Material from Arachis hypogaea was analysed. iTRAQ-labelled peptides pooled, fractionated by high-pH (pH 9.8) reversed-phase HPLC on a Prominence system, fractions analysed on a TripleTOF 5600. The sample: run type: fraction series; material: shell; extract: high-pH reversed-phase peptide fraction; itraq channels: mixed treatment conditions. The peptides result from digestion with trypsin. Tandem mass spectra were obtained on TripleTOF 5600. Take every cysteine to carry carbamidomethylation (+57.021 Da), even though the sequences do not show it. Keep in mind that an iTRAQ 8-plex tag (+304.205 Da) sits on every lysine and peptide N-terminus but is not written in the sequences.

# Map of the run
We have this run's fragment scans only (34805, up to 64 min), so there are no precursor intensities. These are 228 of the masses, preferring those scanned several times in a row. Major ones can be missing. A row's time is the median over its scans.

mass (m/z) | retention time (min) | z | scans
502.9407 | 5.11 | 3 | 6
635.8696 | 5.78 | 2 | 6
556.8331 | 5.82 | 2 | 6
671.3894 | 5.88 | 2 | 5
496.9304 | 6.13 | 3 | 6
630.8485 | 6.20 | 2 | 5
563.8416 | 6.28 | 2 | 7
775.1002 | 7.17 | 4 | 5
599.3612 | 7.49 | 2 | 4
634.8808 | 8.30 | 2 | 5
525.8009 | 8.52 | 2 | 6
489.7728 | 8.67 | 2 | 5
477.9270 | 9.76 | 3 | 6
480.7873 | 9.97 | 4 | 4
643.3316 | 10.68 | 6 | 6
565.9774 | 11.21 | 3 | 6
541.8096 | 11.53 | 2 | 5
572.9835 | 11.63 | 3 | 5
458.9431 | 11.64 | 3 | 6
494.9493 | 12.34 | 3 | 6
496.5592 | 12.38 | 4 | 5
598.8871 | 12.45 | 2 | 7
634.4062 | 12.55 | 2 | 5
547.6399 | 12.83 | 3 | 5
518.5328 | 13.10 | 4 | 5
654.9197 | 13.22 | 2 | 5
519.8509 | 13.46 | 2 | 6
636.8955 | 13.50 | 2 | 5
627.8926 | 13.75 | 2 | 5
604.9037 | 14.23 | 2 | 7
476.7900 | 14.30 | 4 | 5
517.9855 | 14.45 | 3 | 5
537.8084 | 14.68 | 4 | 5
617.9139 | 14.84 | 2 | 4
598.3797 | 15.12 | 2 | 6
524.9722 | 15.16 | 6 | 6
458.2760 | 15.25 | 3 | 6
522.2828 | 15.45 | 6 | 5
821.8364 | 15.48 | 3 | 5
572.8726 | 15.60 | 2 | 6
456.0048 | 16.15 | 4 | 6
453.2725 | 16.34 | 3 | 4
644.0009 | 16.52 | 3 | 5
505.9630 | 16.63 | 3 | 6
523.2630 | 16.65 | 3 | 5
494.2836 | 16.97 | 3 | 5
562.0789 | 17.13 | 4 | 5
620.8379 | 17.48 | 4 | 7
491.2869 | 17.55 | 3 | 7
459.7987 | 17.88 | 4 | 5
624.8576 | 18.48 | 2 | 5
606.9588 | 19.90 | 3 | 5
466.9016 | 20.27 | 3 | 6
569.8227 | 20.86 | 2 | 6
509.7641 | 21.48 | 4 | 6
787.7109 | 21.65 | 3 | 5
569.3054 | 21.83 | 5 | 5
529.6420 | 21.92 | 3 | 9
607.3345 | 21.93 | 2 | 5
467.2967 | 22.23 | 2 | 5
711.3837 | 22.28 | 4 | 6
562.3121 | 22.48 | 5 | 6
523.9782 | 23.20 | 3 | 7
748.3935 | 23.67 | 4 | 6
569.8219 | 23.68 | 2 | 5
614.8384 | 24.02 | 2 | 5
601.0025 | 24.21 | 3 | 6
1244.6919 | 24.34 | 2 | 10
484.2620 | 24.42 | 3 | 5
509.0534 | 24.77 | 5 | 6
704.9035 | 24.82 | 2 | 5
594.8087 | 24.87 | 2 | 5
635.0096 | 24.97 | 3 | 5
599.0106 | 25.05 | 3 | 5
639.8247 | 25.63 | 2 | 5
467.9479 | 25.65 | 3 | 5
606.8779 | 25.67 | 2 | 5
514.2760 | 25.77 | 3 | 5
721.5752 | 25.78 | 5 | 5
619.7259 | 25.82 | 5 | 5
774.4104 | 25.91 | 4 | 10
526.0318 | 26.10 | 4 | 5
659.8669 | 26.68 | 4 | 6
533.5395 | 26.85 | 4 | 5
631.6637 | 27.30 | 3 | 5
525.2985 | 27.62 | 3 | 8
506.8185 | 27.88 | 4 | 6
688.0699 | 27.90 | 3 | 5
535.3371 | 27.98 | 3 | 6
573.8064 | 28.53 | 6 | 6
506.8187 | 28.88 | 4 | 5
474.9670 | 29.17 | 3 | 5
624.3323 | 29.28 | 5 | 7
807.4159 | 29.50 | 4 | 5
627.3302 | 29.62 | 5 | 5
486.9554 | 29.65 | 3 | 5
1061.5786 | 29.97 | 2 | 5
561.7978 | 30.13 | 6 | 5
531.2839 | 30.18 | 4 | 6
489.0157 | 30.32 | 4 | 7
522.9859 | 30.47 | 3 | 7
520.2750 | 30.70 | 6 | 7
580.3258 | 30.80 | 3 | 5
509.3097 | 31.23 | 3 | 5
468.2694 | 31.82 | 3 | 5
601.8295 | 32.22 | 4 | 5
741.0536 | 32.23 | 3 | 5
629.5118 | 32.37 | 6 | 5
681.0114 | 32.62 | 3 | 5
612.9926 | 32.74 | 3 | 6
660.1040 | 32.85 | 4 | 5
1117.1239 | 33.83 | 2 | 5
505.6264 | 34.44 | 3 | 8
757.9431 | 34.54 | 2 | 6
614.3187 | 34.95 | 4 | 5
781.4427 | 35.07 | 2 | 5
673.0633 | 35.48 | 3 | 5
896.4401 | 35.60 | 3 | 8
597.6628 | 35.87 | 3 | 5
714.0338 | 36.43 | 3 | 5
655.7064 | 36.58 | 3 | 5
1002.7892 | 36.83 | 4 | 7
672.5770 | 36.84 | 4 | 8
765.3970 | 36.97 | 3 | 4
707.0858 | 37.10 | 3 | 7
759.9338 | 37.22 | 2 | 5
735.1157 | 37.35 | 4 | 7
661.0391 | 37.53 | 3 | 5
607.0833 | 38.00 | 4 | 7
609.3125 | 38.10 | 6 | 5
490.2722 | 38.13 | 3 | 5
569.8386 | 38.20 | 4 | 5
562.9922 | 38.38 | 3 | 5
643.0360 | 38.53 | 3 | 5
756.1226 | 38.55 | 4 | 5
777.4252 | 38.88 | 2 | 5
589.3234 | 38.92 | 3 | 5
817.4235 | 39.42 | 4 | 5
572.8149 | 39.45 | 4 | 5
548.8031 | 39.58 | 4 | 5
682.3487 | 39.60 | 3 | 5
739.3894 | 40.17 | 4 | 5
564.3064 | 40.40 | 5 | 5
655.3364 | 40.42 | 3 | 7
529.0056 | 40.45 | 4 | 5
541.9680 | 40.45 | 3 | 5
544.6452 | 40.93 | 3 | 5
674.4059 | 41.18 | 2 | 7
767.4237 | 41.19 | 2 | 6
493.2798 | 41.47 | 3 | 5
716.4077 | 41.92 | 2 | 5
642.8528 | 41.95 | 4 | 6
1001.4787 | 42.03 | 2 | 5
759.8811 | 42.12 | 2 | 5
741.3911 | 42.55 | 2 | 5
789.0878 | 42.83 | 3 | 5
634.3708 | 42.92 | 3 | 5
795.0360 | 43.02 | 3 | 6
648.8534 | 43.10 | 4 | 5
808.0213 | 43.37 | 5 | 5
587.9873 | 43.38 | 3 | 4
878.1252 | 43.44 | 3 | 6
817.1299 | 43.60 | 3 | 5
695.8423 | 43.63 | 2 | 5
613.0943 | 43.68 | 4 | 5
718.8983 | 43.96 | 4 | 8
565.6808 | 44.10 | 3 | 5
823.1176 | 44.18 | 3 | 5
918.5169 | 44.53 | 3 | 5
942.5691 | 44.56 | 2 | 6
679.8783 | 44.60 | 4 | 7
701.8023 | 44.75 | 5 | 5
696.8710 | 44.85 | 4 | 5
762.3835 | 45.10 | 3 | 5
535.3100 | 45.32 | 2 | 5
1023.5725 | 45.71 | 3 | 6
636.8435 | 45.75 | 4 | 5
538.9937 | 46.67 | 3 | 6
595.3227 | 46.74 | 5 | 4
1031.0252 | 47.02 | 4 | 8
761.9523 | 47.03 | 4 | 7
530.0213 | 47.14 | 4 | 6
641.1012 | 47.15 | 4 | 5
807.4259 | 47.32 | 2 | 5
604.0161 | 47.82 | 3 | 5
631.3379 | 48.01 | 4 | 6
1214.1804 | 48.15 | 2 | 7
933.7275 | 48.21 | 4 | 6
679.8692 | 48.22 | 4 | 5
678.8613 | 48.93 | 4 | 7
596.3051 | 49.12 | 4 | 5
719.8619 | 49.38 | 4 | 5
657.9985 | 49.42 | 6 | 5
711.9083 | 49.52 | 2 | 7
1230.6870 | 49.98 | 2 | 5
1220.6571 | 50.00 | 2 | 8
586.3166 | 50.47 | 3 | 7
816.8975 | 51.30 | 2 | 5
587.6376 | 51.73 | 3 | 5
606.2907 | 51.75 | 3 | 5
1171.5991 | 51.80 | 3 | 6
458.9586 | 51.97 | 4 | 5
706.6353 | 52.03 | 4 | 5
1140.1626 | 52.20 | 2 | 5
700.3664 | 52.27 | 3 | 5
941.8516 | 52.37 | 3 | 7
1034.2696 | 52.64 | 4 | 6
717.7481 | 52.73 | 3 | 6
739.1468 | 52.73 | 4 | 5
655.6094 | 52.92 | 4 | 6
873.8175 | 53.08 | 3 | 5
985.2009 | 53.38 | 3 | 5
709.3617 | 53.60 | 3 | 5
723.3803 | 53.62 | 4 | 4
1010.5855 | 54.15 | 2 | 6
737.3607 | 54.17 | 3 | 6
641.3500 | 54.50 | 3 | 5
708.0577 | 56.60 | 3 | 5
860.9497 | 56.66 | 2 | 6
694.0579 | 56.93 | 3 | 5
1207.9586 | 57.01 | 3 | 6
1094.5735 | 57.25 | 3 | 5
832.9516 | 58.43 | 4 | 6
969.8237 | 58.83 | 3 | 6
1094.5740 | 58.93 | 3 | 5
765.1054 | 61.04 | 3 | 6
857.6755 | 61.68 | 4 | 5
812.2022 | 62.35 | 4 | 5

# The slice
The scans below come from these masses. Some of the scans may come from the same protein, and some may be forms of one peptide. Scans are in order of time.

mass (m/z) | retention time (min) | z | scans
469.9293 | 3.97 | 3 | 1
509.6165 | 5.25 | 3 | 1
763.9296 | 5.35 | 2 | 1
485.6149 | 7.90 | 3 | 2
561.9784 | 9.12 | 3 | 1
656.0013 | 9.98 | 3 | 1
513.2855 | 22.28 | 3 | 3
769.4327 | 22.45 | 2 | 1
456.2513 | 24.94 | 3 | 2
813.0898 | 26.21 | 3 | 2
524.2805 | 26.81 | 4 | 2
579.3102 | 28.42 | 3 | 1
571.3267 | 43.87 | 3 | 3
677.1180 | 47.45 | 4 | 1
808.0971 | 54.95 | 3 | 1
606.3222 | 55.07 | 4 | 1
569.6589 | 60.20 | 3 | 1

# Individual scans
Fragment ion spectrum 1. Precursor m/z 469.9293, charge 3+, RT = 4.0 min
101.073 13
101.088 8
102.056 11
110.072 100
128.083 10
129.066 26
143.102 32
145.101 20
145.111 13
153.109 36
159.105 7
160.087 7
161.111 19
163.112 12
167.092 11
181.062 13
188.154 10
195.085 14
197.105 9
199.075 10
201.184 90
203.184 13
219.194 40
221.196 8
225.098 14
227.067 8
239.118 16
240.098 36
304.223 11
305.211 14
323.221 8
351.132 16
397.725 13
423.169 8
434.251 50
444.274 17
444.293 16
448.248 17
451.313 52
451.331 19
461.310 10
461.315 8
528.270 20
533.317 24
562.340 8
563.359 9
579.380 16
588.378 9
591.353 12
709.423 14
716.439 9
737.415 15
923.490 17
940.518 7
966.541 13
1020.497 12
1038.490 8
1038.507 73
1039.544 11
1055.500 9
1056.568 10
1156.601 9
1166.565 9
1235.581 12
What it could be:
* EVTEGHK: 35%
From: Anticodon-binding domain-containing protein (Ahy_A04g017085, A0A445D9X3), if the peptide is right
Assignments: 102.056 [imm(E)]; 110.072 [imm(H)]; 305.211 [tag ion]; 434.251 [b1]; 451.313 [y1]; 533.317 [b2]; 588.378 [y2]

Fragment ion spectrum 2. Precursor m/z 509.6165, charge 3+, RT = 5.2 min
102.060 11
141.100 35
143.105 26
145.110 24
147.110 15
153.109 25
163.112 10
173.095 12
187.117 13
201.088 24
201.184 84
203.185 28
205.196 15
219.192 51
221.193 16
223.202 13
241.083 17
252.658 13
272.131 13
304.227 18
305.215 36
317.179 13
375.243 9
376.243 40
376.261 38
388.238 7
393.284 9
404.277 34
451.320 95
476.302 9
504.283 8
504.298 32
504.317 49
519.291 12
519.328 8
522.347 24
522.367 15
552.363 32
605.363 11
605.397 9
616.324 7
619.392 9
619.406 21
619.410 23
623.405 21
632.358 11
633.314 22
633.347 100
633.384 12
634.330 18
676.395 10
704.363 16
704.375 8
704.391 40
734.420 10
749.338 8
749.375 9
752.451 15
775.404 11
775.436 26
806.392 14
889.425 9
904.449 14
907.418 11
What it could be:
* AQEAAEATK: 99%
From: NAD(P)-binding domain-containing protein (Ahy_B03g068348, A0A445A9P7)
Assignments: 305.215 [tag ion]; 376.243 [b1]; 451.320 [y1]; 504.317 [b2]; 552.363 [y2]; 605.363 [a3]; 605.397 [y3-H2O]; 616.324 [b3-NH3]; 623.405 [y3]; 633.347 [b3]; 676.395 [a4]; 704.391 [b4]; 752.451 [y4]; 775.436 [b5]

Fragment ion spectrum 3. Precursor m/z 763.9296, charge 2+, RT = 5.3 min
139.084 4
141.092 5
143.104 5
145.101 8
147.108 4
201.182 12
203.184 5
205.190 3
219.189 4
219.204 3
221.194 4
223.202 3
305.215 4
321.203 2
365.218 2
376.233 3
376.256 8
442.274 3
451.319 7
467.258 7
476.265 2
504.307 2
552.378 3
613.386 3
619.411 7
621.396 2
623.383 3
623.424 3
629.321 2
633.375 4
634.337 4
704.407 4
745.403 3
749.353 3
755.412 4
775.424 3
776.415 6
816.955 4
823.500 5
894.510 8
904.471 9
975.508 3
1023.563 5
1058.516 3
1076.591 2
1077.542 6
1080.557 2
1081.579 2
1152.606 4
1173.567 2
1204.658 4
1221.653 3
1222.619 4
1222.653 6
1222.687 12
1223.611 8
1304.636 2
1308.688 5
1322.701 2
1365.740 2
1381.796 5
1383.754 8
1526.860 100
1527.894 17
The same neutral mass as scan 2, in a different charge state and at about the same time. The peaks in common include scan 2's b2, b5 and y1.
What it could be:
* AQEAAEATK: 90%
From: NAD(P)-binding domain-containing protein (Ahy_B03g068348, A0A445A9P7)
Assignments: 305.215 [tag ion]; 376.256 [b1]; 451.319 [y1]; 504.307 [b2]; 755.412 [prec-NH3^2+]; 775.424 [b5]; 894.510 [y6]; 904.471 [b6]; 975.508 [b7]; 1023.563 [y7]; 1526.860 [prec]

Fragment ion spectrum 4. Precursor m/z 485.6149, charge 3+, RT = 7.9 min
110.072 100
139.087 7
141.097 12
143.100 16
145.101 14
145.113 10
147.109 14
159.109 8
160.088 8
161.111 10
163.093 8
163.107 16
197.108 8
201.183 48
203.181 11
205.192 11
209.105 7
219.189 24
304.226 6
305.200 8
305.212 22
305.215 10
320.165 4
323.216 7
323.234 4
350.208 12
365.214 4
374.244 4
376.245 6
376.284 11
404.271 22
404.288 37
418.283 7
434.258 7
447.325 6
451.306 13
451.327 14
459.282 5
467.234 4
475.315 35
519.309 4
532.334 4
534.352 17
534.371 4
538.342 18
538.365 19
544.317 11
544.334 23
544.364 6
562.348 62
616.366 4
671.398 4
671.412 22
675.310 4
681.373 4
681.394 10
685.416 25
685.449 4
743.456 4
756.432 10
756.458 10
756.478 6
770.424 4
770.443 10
What it could be:
* VASHAFSK: 90%
From: Adenylyl cyclase-associated protein (Ahy_A07g035569, A0A445CE54)
Assignments: 110.072 [imm(H)]; 305.212 [tag ion]; 350.208 [b4^2+]; 376.284 [a1]; 447.325 [a2]; 475.315 [b2]; 534.352 [a3]; 538.342 [y2]; 544.334 [b3-H2O]; 562.348 [b3]; 681.394 [b4-H2O]; 685.416 [y3]; 756.458 [y4]; 770.443 [b5]

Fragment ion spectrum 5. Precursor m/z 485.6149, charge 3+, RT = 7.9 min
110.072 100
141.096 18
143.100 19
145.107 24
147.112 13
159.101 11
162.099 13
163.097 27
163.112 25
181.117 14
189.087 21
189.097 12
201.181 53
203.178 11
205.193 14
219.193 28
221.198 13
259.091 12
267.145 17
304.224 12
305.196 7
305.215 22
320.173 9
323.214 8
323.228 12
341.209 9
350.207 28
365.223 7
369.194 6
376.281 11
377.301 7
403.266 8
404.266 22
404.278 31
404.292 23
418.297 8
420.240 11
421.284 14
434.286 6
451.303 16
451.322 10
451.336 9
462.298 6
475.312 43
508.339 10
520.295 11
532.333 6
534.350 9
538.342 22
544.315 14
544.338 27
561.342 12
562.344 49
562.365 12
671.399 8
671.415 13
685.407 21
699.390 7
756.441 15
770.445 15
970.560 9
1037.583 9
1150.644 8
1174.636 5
The same precursor as scan 4 and at about the same time. Recurring here: scan 4's b2, b3, b4^2+, b5, y2, y3 and y4.
What it could be:
* VASHAFSK: 95%
From: Adenylyl cyclase-associated protein (Ahy_A07g035569, A0A445CE54)
Assignments: 110.072 [imm(H)]; 341.209 [b4-H2O^2+]; 350.207 [b4^2+]; 376.281 [a1]; 404.278 [b1]; 434.286 [y1-NH3]; 451.322 [y1]; 475.312 [b2]; 534.350 [a3]; 538.342 [y2]; 544.338 [b3-H2O]; 562.344 [b3]; 685.407 [y3]; 699.390 [b4]; 756.441 [y4]; 770.445 [b5]

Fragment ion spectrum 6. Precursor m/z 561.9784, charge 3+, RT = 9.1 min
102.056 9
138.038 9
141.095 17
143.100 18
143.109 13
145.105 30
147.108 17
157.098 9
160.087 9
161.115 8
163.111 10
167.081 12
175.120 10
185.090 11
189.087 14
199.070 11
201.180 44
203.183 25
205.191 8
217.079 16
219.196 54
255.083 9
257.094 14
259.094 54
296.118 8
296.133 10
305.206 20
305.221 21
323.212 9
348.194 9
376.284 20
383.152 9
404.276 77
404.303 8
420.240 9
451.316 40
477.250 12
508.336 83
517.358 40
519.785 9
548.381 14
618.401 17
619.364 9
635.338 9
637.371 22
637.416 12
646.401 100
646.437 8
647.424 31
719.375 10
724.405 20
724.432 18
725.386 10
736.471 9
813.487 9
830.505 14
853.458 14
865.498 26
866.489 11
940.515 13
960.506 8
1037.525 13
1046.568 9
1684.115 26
What it could be:
* VIEPSESEGK with an M+1 precursor: 99%
From: CTLH domain-containing protein (Ahy_B06g080976, A0A444YJL3)
Assignments: 376.284 [a1]; 404.276 [b1]; 451.316 [y1]; 508.336 [y2]; 517.358 [b2]; 618.401 [a3]; 619.364 [y3-H2O]; 637.371 [y3]; 646.401 [b3]; 724.405 [y4]; 830.505 [b5]; 853.458 [y5]; 1037.525 [y7]; 1046.568 [b7]

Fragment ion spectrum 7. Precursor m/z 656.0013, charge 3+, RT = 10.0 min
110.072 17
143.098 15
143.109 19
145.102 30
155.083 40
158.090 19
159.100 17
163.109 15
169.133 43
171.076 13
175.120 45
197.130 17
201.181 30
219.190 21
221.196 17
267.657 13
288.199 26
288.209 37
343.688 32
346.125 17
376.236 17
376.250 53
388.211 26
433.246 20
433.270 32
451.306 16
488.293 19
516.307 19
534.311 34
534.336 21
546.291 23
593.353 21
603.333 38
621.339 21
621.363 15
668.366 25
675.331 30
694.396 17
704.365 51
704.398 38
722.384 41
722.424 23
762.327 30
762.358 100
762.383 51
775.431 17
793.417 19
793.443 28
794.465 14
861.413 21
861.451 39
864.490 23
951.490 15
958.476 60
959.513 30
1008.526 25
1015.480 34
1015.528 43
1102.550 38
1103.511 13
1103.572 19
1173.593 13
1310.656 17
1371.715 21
What it could be:
* AGTSTAASGPVSEEEIR: 99%
From: Phosphatidate cytidylyltransferase (Ahy_A04g021136, A0A445DJG5)
Assignments: 158.090 [y1-NH3]; 175.120 [y1]; 288.199 [y2]; 346.125 [SEE internal]; 376.250 [b1]; 433.270 [b2]; 516.307 [b3-H2O]; 534.311 [b3]; 546.291 [y4]; 593.353 [a4]; 603.333 [b4-H2O]; 621.339 [b4]; 675.331 [y5]; 704.398 [b5-H2O]; 762.358 [y6]; 775.431 [b6-H2O]; 793.443 [b6]; 864.490 [b7]; 951.490 [b8]; 958.476 [y8]; 1008.526 [b9]; 1102.550 [y10]; 1173.593 [y11]

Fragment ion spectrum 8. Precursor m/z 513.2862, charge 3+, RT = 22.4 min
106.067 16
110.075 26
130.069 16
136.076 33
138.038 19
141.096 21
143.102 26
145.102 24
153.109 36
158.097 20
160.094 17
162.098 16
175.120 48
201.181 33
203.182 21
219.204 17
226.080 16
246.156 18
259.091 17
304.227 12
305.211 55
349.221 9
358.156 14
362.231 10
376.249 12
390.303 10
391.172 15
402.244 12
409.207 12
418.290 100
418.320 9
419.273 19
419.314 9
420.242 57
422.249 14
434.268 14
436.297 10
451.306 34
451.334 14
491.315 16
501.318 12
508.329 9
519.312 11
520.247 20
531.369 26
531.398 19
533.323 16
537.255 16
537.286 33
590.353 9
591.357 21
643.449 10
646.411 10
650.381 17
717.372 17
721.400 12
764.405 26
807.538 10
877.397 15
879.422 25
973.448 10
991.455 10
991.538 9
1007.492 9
What it could be:
* IIQDNIQYAR: 99%
From: Nop domain-containing protein (Ahy_A03g016320, A0A445E2V1)
Assignments: 136.076 [imm(Y)]; 175.120 [y1]; 246.156 [y2]; 305.211 [tag ion]; 390.303 [a1]; 418.290 [b1]; 520.247 [y4-NH3]; 537.286 [y4]; 764.405 [y6]; 879.422 [y7]; 1007.492 [y8]

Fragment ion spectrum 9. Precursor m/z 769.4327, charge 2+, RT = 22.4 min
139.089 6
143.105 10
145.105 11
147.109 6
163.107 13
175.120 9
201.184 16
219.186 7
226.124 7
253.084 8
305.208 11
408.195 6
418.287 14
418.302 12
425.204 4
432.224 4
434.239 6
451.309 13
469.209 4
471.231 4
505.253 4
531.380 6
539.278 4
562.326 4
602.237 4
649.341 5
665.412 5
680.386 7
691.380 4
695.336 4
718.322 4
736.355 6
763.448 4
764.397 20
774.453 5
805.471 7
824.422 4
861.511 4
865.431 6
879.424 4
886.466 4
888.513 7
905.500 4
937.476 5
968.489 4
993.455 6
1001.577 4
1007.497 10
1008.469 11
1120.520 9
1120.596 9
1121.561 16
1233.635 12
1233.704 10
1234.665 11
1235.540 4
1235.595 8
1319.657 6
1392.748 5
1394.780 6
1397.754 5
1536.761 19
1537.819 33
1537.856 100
Same neutral mass as scan 8, in a different charge state and at about the same time. Recurring here: that scan's y1, y6, y7 and y8.
What it could be:
* IIQDNIQYAR: 90%
From: Nop domain-containing protein (Ahy_A03g016320, A0A445E2V1)
Assignments: 175.120 [y1]; 418.302 [b1]; 531.380 [b2]; 764.397 [y6]; 774.453 [b4]; 879.424 [y7]; 888.513 [b5]; 1001.577 [b6]; 1007.497 [y8]; 1120.596 [y9]

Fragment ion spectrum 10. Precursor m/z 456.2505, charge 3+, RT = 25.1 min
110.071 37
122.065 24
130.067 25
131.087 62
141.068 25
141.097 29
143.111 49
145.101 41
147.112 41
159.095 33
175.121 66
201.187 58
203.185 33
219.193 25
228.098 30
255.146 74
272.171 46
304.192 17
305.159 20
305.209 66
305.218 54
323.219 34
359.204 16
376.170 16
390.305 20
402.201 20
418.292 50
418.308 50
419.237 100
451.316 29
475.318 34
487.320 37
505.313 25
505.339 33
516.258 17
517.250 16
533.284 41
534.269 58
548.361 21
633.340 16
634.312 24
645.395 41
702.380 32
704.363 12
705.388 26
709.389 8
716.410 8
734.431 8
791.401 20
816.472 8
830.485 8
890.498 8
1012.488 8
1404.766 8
What it could be:
* LSASAVDFPR: 99%
From: carotenoid 9,10-dioxygenase (Ahy_B08g089822, A0A444XYY6)
Assignments: 175.121 [y1]; 255.146 [y2-NH3]; 272.171 [y2]; 305.209 [tag ion]; 390.305 [a1]; 418.292 [b1]; 419.237 [y3]; 487.320 [b2-H2O]; 516.258 [y4-H2O]; 517.250 [y4-NH3]; 534.269 [y4]; 548.361 [a3]; 633.340 [y5]; 645.395 [b4-H2O]; 704.363 [y6]; 734.431 [b5]; 791.401 [y7]

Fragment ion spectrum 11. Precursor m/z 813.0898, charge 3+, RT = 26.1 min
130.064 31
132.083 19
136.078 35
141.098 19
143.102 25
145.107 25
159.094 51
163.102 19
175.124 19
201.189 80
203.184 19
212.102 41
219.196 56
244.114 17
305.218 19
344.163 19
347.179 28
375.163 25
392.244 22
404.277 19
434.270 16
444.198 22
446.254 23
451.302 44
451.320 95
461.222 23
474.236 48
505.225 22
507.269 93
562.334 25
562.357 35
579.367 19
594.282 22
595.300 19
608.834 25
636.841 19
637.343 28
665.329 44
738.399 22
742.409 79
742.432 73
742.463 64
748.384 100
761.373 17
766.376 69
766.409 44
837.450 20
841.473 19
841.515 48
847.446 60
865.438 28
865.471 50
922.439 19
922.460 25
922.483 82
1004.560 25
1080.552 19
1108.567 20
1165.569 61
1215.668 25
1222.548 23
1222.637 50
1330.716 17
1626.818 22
What it could be:
* SDSATVGWGGPGGYVYQK: 75%
Assignments: 136.078 [imm(Y)]; 159.094 [imm(W)]; 212.102 [GGP internal]; 375.163 [PGGY internal]; 392.244 [b1]; 451.320 [y1]; 474.236 [PGGYV internal]; 507.269 [b2]; 562.357 [y2-NH3]; 579.367 [y2]; 636.841 [y9^2+]; 637.343 [a4]; 665.329 [b4]; 742.432 [y3]; 748.384 [b5-H2O]; 766.376 [b5]; 841.515 [y4]; 847.446 [b6-H2O]; 865.471 [b6]; 922.483 [b7]; 1004.560 [y5]; 1080.552 [a8]; 1108.567 [b8]; 1165.569 [b9]; 1215.668 [y8]

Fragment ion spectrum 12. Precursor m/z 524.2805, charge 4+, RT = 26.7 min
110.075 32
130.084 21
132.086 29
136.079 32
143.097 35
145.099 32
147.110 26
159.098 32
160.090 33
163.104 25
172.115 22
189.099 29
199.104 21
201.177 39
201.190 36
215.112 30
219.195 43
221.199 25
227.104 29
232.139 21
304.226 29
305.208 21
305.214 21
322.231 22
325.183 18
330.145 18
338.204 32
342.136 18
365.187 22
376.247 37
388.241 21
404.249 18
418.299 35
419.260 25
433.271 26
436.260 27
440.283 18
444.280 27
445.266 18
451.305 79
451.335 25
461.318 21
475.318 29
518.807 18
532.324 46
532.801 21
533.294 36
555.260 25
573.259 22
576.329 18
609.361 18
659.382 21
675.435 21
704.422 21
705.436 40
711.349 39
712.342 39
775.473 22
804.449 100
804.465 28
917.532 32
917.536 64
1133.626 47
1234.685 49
What it could be:
* RVDELFSTIPEDGRR: 99%
From: NAD(P)-binding domain-containing protein (Ahy_B03g068348, A0A445A9P7)
Assignments: 130.084 [y3^3+]; 305.214 [tag ion]; 338.204 [b3^2+]; 365.187 [y6^2+]; 388.241 [y3]; 461.318 [b1]; 532.801 [b6^2+]; 576.329 [b7^2+]; 711.349 [y6-H2O]; 712.342 [y6-NH3]; 804.449 [b4]; 917.536 [b5]; 1133.626 [b7-H2O]; 1234.685 [b8-H2O]

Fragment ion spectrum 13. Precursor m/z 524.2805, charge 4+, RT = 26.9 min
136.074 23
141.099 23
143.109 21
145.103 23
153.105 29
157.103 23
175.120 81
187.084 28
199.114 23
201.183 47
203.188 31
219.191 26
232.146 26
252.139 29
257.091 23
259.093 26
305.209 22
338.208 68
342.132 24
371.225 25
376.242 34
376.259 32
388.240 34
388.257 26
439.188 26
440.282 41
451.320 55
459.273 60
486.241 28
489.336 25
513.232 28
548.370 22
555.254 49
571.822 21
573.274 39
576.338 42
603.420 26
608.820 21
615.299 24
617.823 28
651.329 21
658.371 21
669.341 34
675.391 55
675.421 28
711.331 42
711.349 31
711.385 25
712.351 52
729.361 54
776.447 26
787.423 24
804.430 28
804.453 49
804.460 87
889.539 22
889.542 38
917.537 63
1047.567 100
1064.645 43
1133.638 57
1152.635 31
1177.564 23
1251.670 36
Same precursor as scan 12 and at about the same time. Shared peaks include that scan's b3^2+, b4, b5 and y3.
What it could be:
* RVDELFSTIPEDGRR: 99%
From: NAD(P)-binding domain-containing protein (Ahy_B03g068348, A0A445A9P7)
Assignments: 175.120 [y1]; 252.139 [y4^2+]; 338.208 [b3^2+]; 342.132 [PED internal]; 388.240 [y3]; 459.273 [b5^2+]; 486.241 [y4-NH3]; 555.254 [PEDGR internal]; 658.371 [b3-NH3]; 675.421 [b3]; 711.349 [y6-H2O]; 712.351 [y6-NH3]; 729.361 [y6]; 787.423 [b4-NH3]; 804.453 [b4]; 889.542 [a5]; 917.537 [b5]; 1047.567 [b6-NH3]; 1133.638 [b7-H2O]

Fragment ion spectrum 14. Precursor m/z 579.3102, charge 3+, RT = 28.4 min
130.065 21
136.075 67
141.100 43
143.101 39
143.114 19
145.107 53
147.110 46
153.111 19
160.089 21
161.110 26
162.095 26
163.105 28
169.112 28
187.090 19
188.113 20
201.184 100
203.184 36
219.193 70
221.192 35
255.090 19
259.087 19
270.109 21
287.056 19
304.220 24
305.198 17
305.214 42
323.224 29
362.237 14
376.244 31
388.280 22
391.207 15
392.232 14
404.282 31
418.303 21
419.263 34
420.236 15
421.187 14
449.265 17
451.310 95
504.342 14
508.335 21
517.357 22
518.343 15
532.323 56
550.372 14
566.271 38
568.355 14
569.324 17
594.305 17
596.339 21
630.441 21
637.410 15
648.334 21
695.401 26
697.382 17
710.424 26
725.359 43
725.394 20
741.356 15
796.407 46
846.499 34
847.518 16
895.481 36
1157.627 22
What it could be:
* GSFEAVMMQK: 80%
From: Ethanolamine-phosphate cytidylyltransferase (PECT, A0A0R4VP56), if the peptide is right
Assignments: 305.214 [tag ion]; 362.237 [b1]; 449.265 [b2]; 451.310 [y1]; 596.339 [b3]; 710.424 [y3]; 796.407 [b5]; 895.481 [b6]

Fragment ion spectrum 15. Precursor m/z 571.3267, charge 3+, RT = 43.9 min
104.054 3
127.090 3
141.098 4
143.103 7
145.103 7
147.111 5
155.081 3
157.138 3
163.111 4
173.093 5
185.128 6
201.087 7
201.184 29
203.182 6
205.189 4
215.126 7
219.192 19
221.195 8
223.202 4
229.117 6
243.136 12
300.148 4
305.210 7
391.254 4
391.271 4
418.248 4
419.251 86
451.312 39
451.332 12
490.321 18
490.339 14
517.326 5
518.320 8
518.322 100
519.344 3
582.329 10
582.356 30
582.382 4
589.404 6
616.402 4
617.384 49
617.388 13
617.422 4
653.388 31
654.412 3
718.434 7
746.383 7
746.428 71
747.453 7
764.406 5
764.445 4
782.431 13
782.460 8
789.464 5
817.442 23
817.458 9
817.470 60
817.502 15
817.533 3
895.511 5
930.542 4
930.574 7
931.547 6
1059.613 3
What it could be:
* NVVEALEAMK: 99%
From: Anticodon-binding domain-containing protein (Ahy_A04g017085, A0A445D9X3)
Assignments: 104.054 [imm(M)]; 185.128 [AL internal]; 201.087 [EA internal]; 229.117 [VE internal]; 305.210 [tag ion]; 391.254 [a1]; 419.251 [b1]; 451.312 [y1]; 490.321 [a2]; 518.322 [b2]; 582.356 [y2]; 589.404 [a3]; 617.388 [b3]; 653.388 [y3]; 718.434 [a4]; 746.428 [b4]; 764.406 [y4-H2O]; 782.431 [y4]; 789.464 [a5]; 817.470 [b5]; 895.511 [y5]; 930.542 [b6]; 1059.613 [b7]

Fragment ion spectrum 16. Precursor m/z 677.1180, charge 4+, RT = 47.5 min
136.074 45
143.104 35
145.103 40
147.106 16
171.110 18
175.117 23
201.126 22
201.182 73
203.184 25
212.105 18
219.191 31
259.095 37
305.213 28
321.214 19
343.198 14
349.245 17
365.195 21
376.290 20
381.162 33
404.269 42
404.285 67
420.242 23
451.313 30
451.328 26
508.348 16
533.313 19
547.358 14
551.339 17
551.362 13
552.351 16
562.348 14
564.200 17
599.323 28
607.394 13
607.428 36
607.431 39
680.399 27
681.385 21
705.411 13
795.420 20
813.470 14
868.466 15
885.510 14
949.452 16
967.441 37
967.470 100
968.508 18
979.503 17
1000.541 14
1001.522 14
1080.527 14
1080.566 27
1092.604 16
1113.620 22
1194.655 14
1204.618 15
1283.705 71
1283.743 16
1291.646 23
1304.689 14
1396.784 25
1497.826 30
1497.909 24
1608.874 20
What it could be:
* VFEDGDLQTLGLLDYDKR: 99%
From: carotenoid 9,10-dioxygenase (Ahy_B08g089822, A0A444XYY6)
Assignments: 136.074 [imm(Y)]; 175.117 [y1]; 305.213 [tag ion]; 343.198 [LQT internal]; 376.290 [a1]; 404.285 [b1]; 551.339 [b2]; 607.428 [y2]; 680.399 [b3]; 705.411 [y3-NH3]; 795.420 [b4]; 813.470 [y11^2+]; 885.510 [y4]; 949.452 [b6-H2O]; 967.470 [b6]; 1000.541 [y5]; 1080.566 [b7]; 1113.620 [y6]; 1283.743 [y8]; 1291.646 [b9-H2O]; 1396.784 [y9]; 1608.874 [y11-NH3]

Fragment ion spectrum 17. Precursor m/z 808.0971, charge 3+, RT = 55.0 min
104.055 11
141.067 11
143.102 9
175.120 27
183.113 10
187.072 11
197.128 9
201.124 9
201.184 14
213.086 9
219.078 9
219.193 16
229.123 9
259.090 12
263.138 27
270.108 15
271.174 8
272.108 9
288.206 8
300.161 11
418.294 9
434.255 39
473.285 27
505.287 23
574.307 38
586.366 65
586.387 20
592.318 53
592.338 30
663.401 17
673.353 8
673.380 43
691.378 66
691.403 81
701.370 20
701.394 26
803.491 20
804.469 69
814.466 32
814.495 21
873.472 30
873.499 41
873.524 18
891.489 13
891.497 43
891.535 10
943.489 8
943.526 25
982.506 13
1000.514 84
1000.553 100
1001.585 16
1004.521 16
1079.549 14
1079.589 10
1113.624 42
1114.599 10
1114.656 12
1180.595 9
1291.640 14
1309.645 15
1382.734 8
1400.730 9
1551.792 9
What it could be:
* EASVISMGTEIGELDLANIR: 99%
From: Nop domain-containing protein (Ahy_A03g016320, A0A445E2V1)
Assignments: 104.055 [imm(M)]; 175.120 [y1]; 183.113 [IS-H2O internal]; 187.072 [GE internal]; 201.124 [IS internal]; 219.078 [SM internal]; 271.174 [y2-NH3]; 288.206 [y2]; 434.255 [b1]; 473.285 [y4]; 505.287 [b2]; 574.307 [b3-H2O]; 586.366 [y5]; 592.318 [b3]; 663.401 [a4]; 673.380 [b4-H2O]; 691.403 [b4]; 701.394 [y6]; 804.469 [b5]; 814.466 [y7]; 873.499 [b6-H2O]; 891.497 [b6]; 943.526 [y8]; 1000.553 [y9]; 1004.521 [b7-H2O]; 1079.589 [b8]; 1113.624 [y10]; 1180.595 [b9]; 1291.640 [b10-H2O]; 1309.645 [b10]; 1382.734 [y13-H2O]; 1400.730 [y13]

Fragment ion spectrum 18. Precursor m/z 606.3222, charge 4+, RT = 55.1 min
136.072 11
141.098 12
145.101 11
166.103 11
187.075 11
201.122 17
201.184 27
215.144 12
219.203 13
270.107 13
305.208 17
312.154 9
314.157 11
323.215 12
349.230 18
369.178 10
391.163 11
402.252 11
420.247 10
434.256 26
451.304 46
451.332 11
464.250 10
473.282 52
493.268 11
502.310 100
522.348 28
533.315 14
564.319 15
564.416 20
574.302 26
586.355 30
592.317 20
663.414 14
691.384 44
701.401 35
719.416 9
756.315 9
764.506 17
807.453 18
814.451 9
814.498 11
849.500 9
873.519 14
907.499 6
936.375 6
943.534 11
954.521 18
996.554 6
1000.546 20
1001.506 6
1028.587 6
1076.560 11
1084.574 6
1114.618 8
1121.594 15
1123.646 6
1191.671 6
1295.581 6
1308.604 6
Same neutral mass as scan 17, in a different charge state and at about the same time. Shared peaks include that scan's b1, b3, y4, y6, y8 and y9.
What it could be:
* EASVISMGTEIGELDLANIR: 90%
From: Nop domain-containing protein (Ahy_A03g016320, A0A445E2V1)
Assignments: 402.252 [y3]; 434.256 [b1]; 473.282 [y4]; 564.319 [a3]; 592.317 [b3]; 691.384 [b4]; 701.401 [y6]; 943.534 [y8]; 1000.546 [y9]

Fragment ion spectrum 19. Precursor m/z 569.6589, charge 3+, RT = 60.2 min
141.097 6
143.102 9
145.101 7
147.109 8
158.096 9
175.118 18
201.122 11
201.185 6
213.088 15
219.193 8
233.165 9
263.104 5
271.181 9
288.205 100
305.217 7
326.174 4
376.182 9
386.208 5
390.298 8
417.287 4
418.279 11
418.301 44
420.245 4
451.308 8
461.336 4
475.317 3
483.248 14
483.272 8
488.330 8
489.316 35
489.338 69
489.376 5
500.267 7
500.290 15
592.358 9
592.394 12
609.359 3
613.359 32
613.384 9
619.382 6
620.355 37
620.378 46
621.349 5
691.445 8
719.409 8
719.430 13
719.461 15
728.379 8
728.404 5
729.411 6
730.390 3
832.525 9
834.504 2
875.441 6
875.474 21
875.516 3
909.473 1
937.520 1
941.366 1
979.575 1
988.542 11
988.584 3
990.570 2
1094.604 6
What it could be:
* LAMVLFDIPDIR: 99%
From: phenylalanine--tRNA ligase (Ahy_A04g018428, A0A444ZLT3)
Assignments: 158.096 [y1-NH3]; 175.118 [y1]; 213.088 [PD internal]; 263.104 [FD internal]; 271.181 [y2-NH3]; 288.205 [y2]; 305.217 [tag ion]; 326.174 [DIP internal]; 386.208 [y3-NH3]; 390.298 [a1]; 418.301 [b1]; 461.336 [a2]; 483.248 [y4-NH3]; 489.338 [b2]; 500.290 [y4]; 592.394 [a3]; 613.359 [y5]; 620.378 [b3]; 719.430 [b4]; 728.404 [y6]; 832.525 [b5]; 875.474 [y7]; 988.542 [y8]; 1094.604 [b7]

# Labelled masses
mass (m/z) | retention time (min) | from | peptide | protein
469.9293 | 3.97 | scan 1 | EVTEGHK (only a guess) | Anticodon-binding domain-containing protein (A0A445D9X3), if the peptide is right
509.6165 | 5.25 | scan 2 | AQEAAEATK | NAD(P)-binding domain-containing protein (A0A445A9P7)
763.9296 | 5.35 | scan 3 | AQEAAEATK | NAD(P)-binding domain-containing protein (A0A445A9P7)
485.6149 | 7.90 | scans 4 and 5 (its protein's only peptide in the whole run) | VASHAFSK | Adenylyl cyclase-associated protein (A0A445CE54) (rests on one peptide)
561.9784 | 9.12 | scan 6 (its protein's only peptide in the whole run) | VIEPSESEGK with an M+1 precursor | CTLH domain-containing protein (A0A444YJL3) (rests on one peptide)
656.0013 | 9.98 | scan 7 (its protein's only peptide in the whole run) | AGTSTAASGPVSEEEIR | Phosphatidate cytidylyltransferase (A0A445DJG5) (rests on one peptide)
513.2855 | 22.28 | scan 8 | IIQDNIQYAR | Nop domain-containing protein (A0A445E2V1)
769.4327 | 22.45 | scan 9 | IIQDNIQYAR | Nop domain-containing protein (A0A445E2V1)
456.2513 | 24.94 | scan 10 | LSASAVDFPR | carotenoid 9,10-dioxygenase (A0A444XYY6)
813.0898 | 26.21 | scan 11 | SDSATVGWGGPGGYVYQK (uncertain) | -
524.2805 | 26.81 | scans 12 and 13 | RVDELFSTIPEDGRR | NAD(P)-binding domain-containing protein (A0A445A9P7)
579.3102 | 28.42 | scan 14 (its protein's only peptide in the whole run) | GSFEAVMMQK (uncertain) | PECT, if the peptide is right (rests on one peptide)
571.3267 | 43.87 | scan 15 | NVVEALEAMK | Anticodon-binding domain-containing protein (A0A445D9X3)
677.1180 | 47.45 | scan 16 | VFEDGDLQTLGLLDYDKR | carotenoid 9,10-dioxygenase (A0A444XYY6)
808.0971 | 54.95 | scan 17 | EASVISMGTEIGELDLANIR | Nop domain-containing protein (A0A445E2V1)
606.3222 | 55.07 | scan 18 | EASVISMGTEIGELDLANIR | Nop domain-containing protein (A0A445E2V1)
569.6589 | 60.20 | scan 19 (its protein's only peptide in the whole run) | LAMVLFDIPDIR | phenylalanine--tRNA ligase (A0A444ZLT3) (rests on one peptide)

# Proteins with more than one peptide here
- Scans 2, 3, 12 and 13: 2 peptides of NAD(P)-binding domain-containing protein (Ahy_B03g068348, A0A445A9P7). These scans cover residues 340-354 and 377-385 of its 522 residues.
- Scans 8, 9, 17 and 18: 2 peptides of Nop domain-containing protein (Ahy_A03g016320, A0A445E2V1). These scans cover residues 195-204 and 234-253 of its 553 residues.
- Scans 10 and 16: 2 peptides of carotenoid 9,10-dioxygenase (Ahy_B08g089822, A0A444XYY6). These scans cover residues 175-192 and 372-381 of its 433 residues.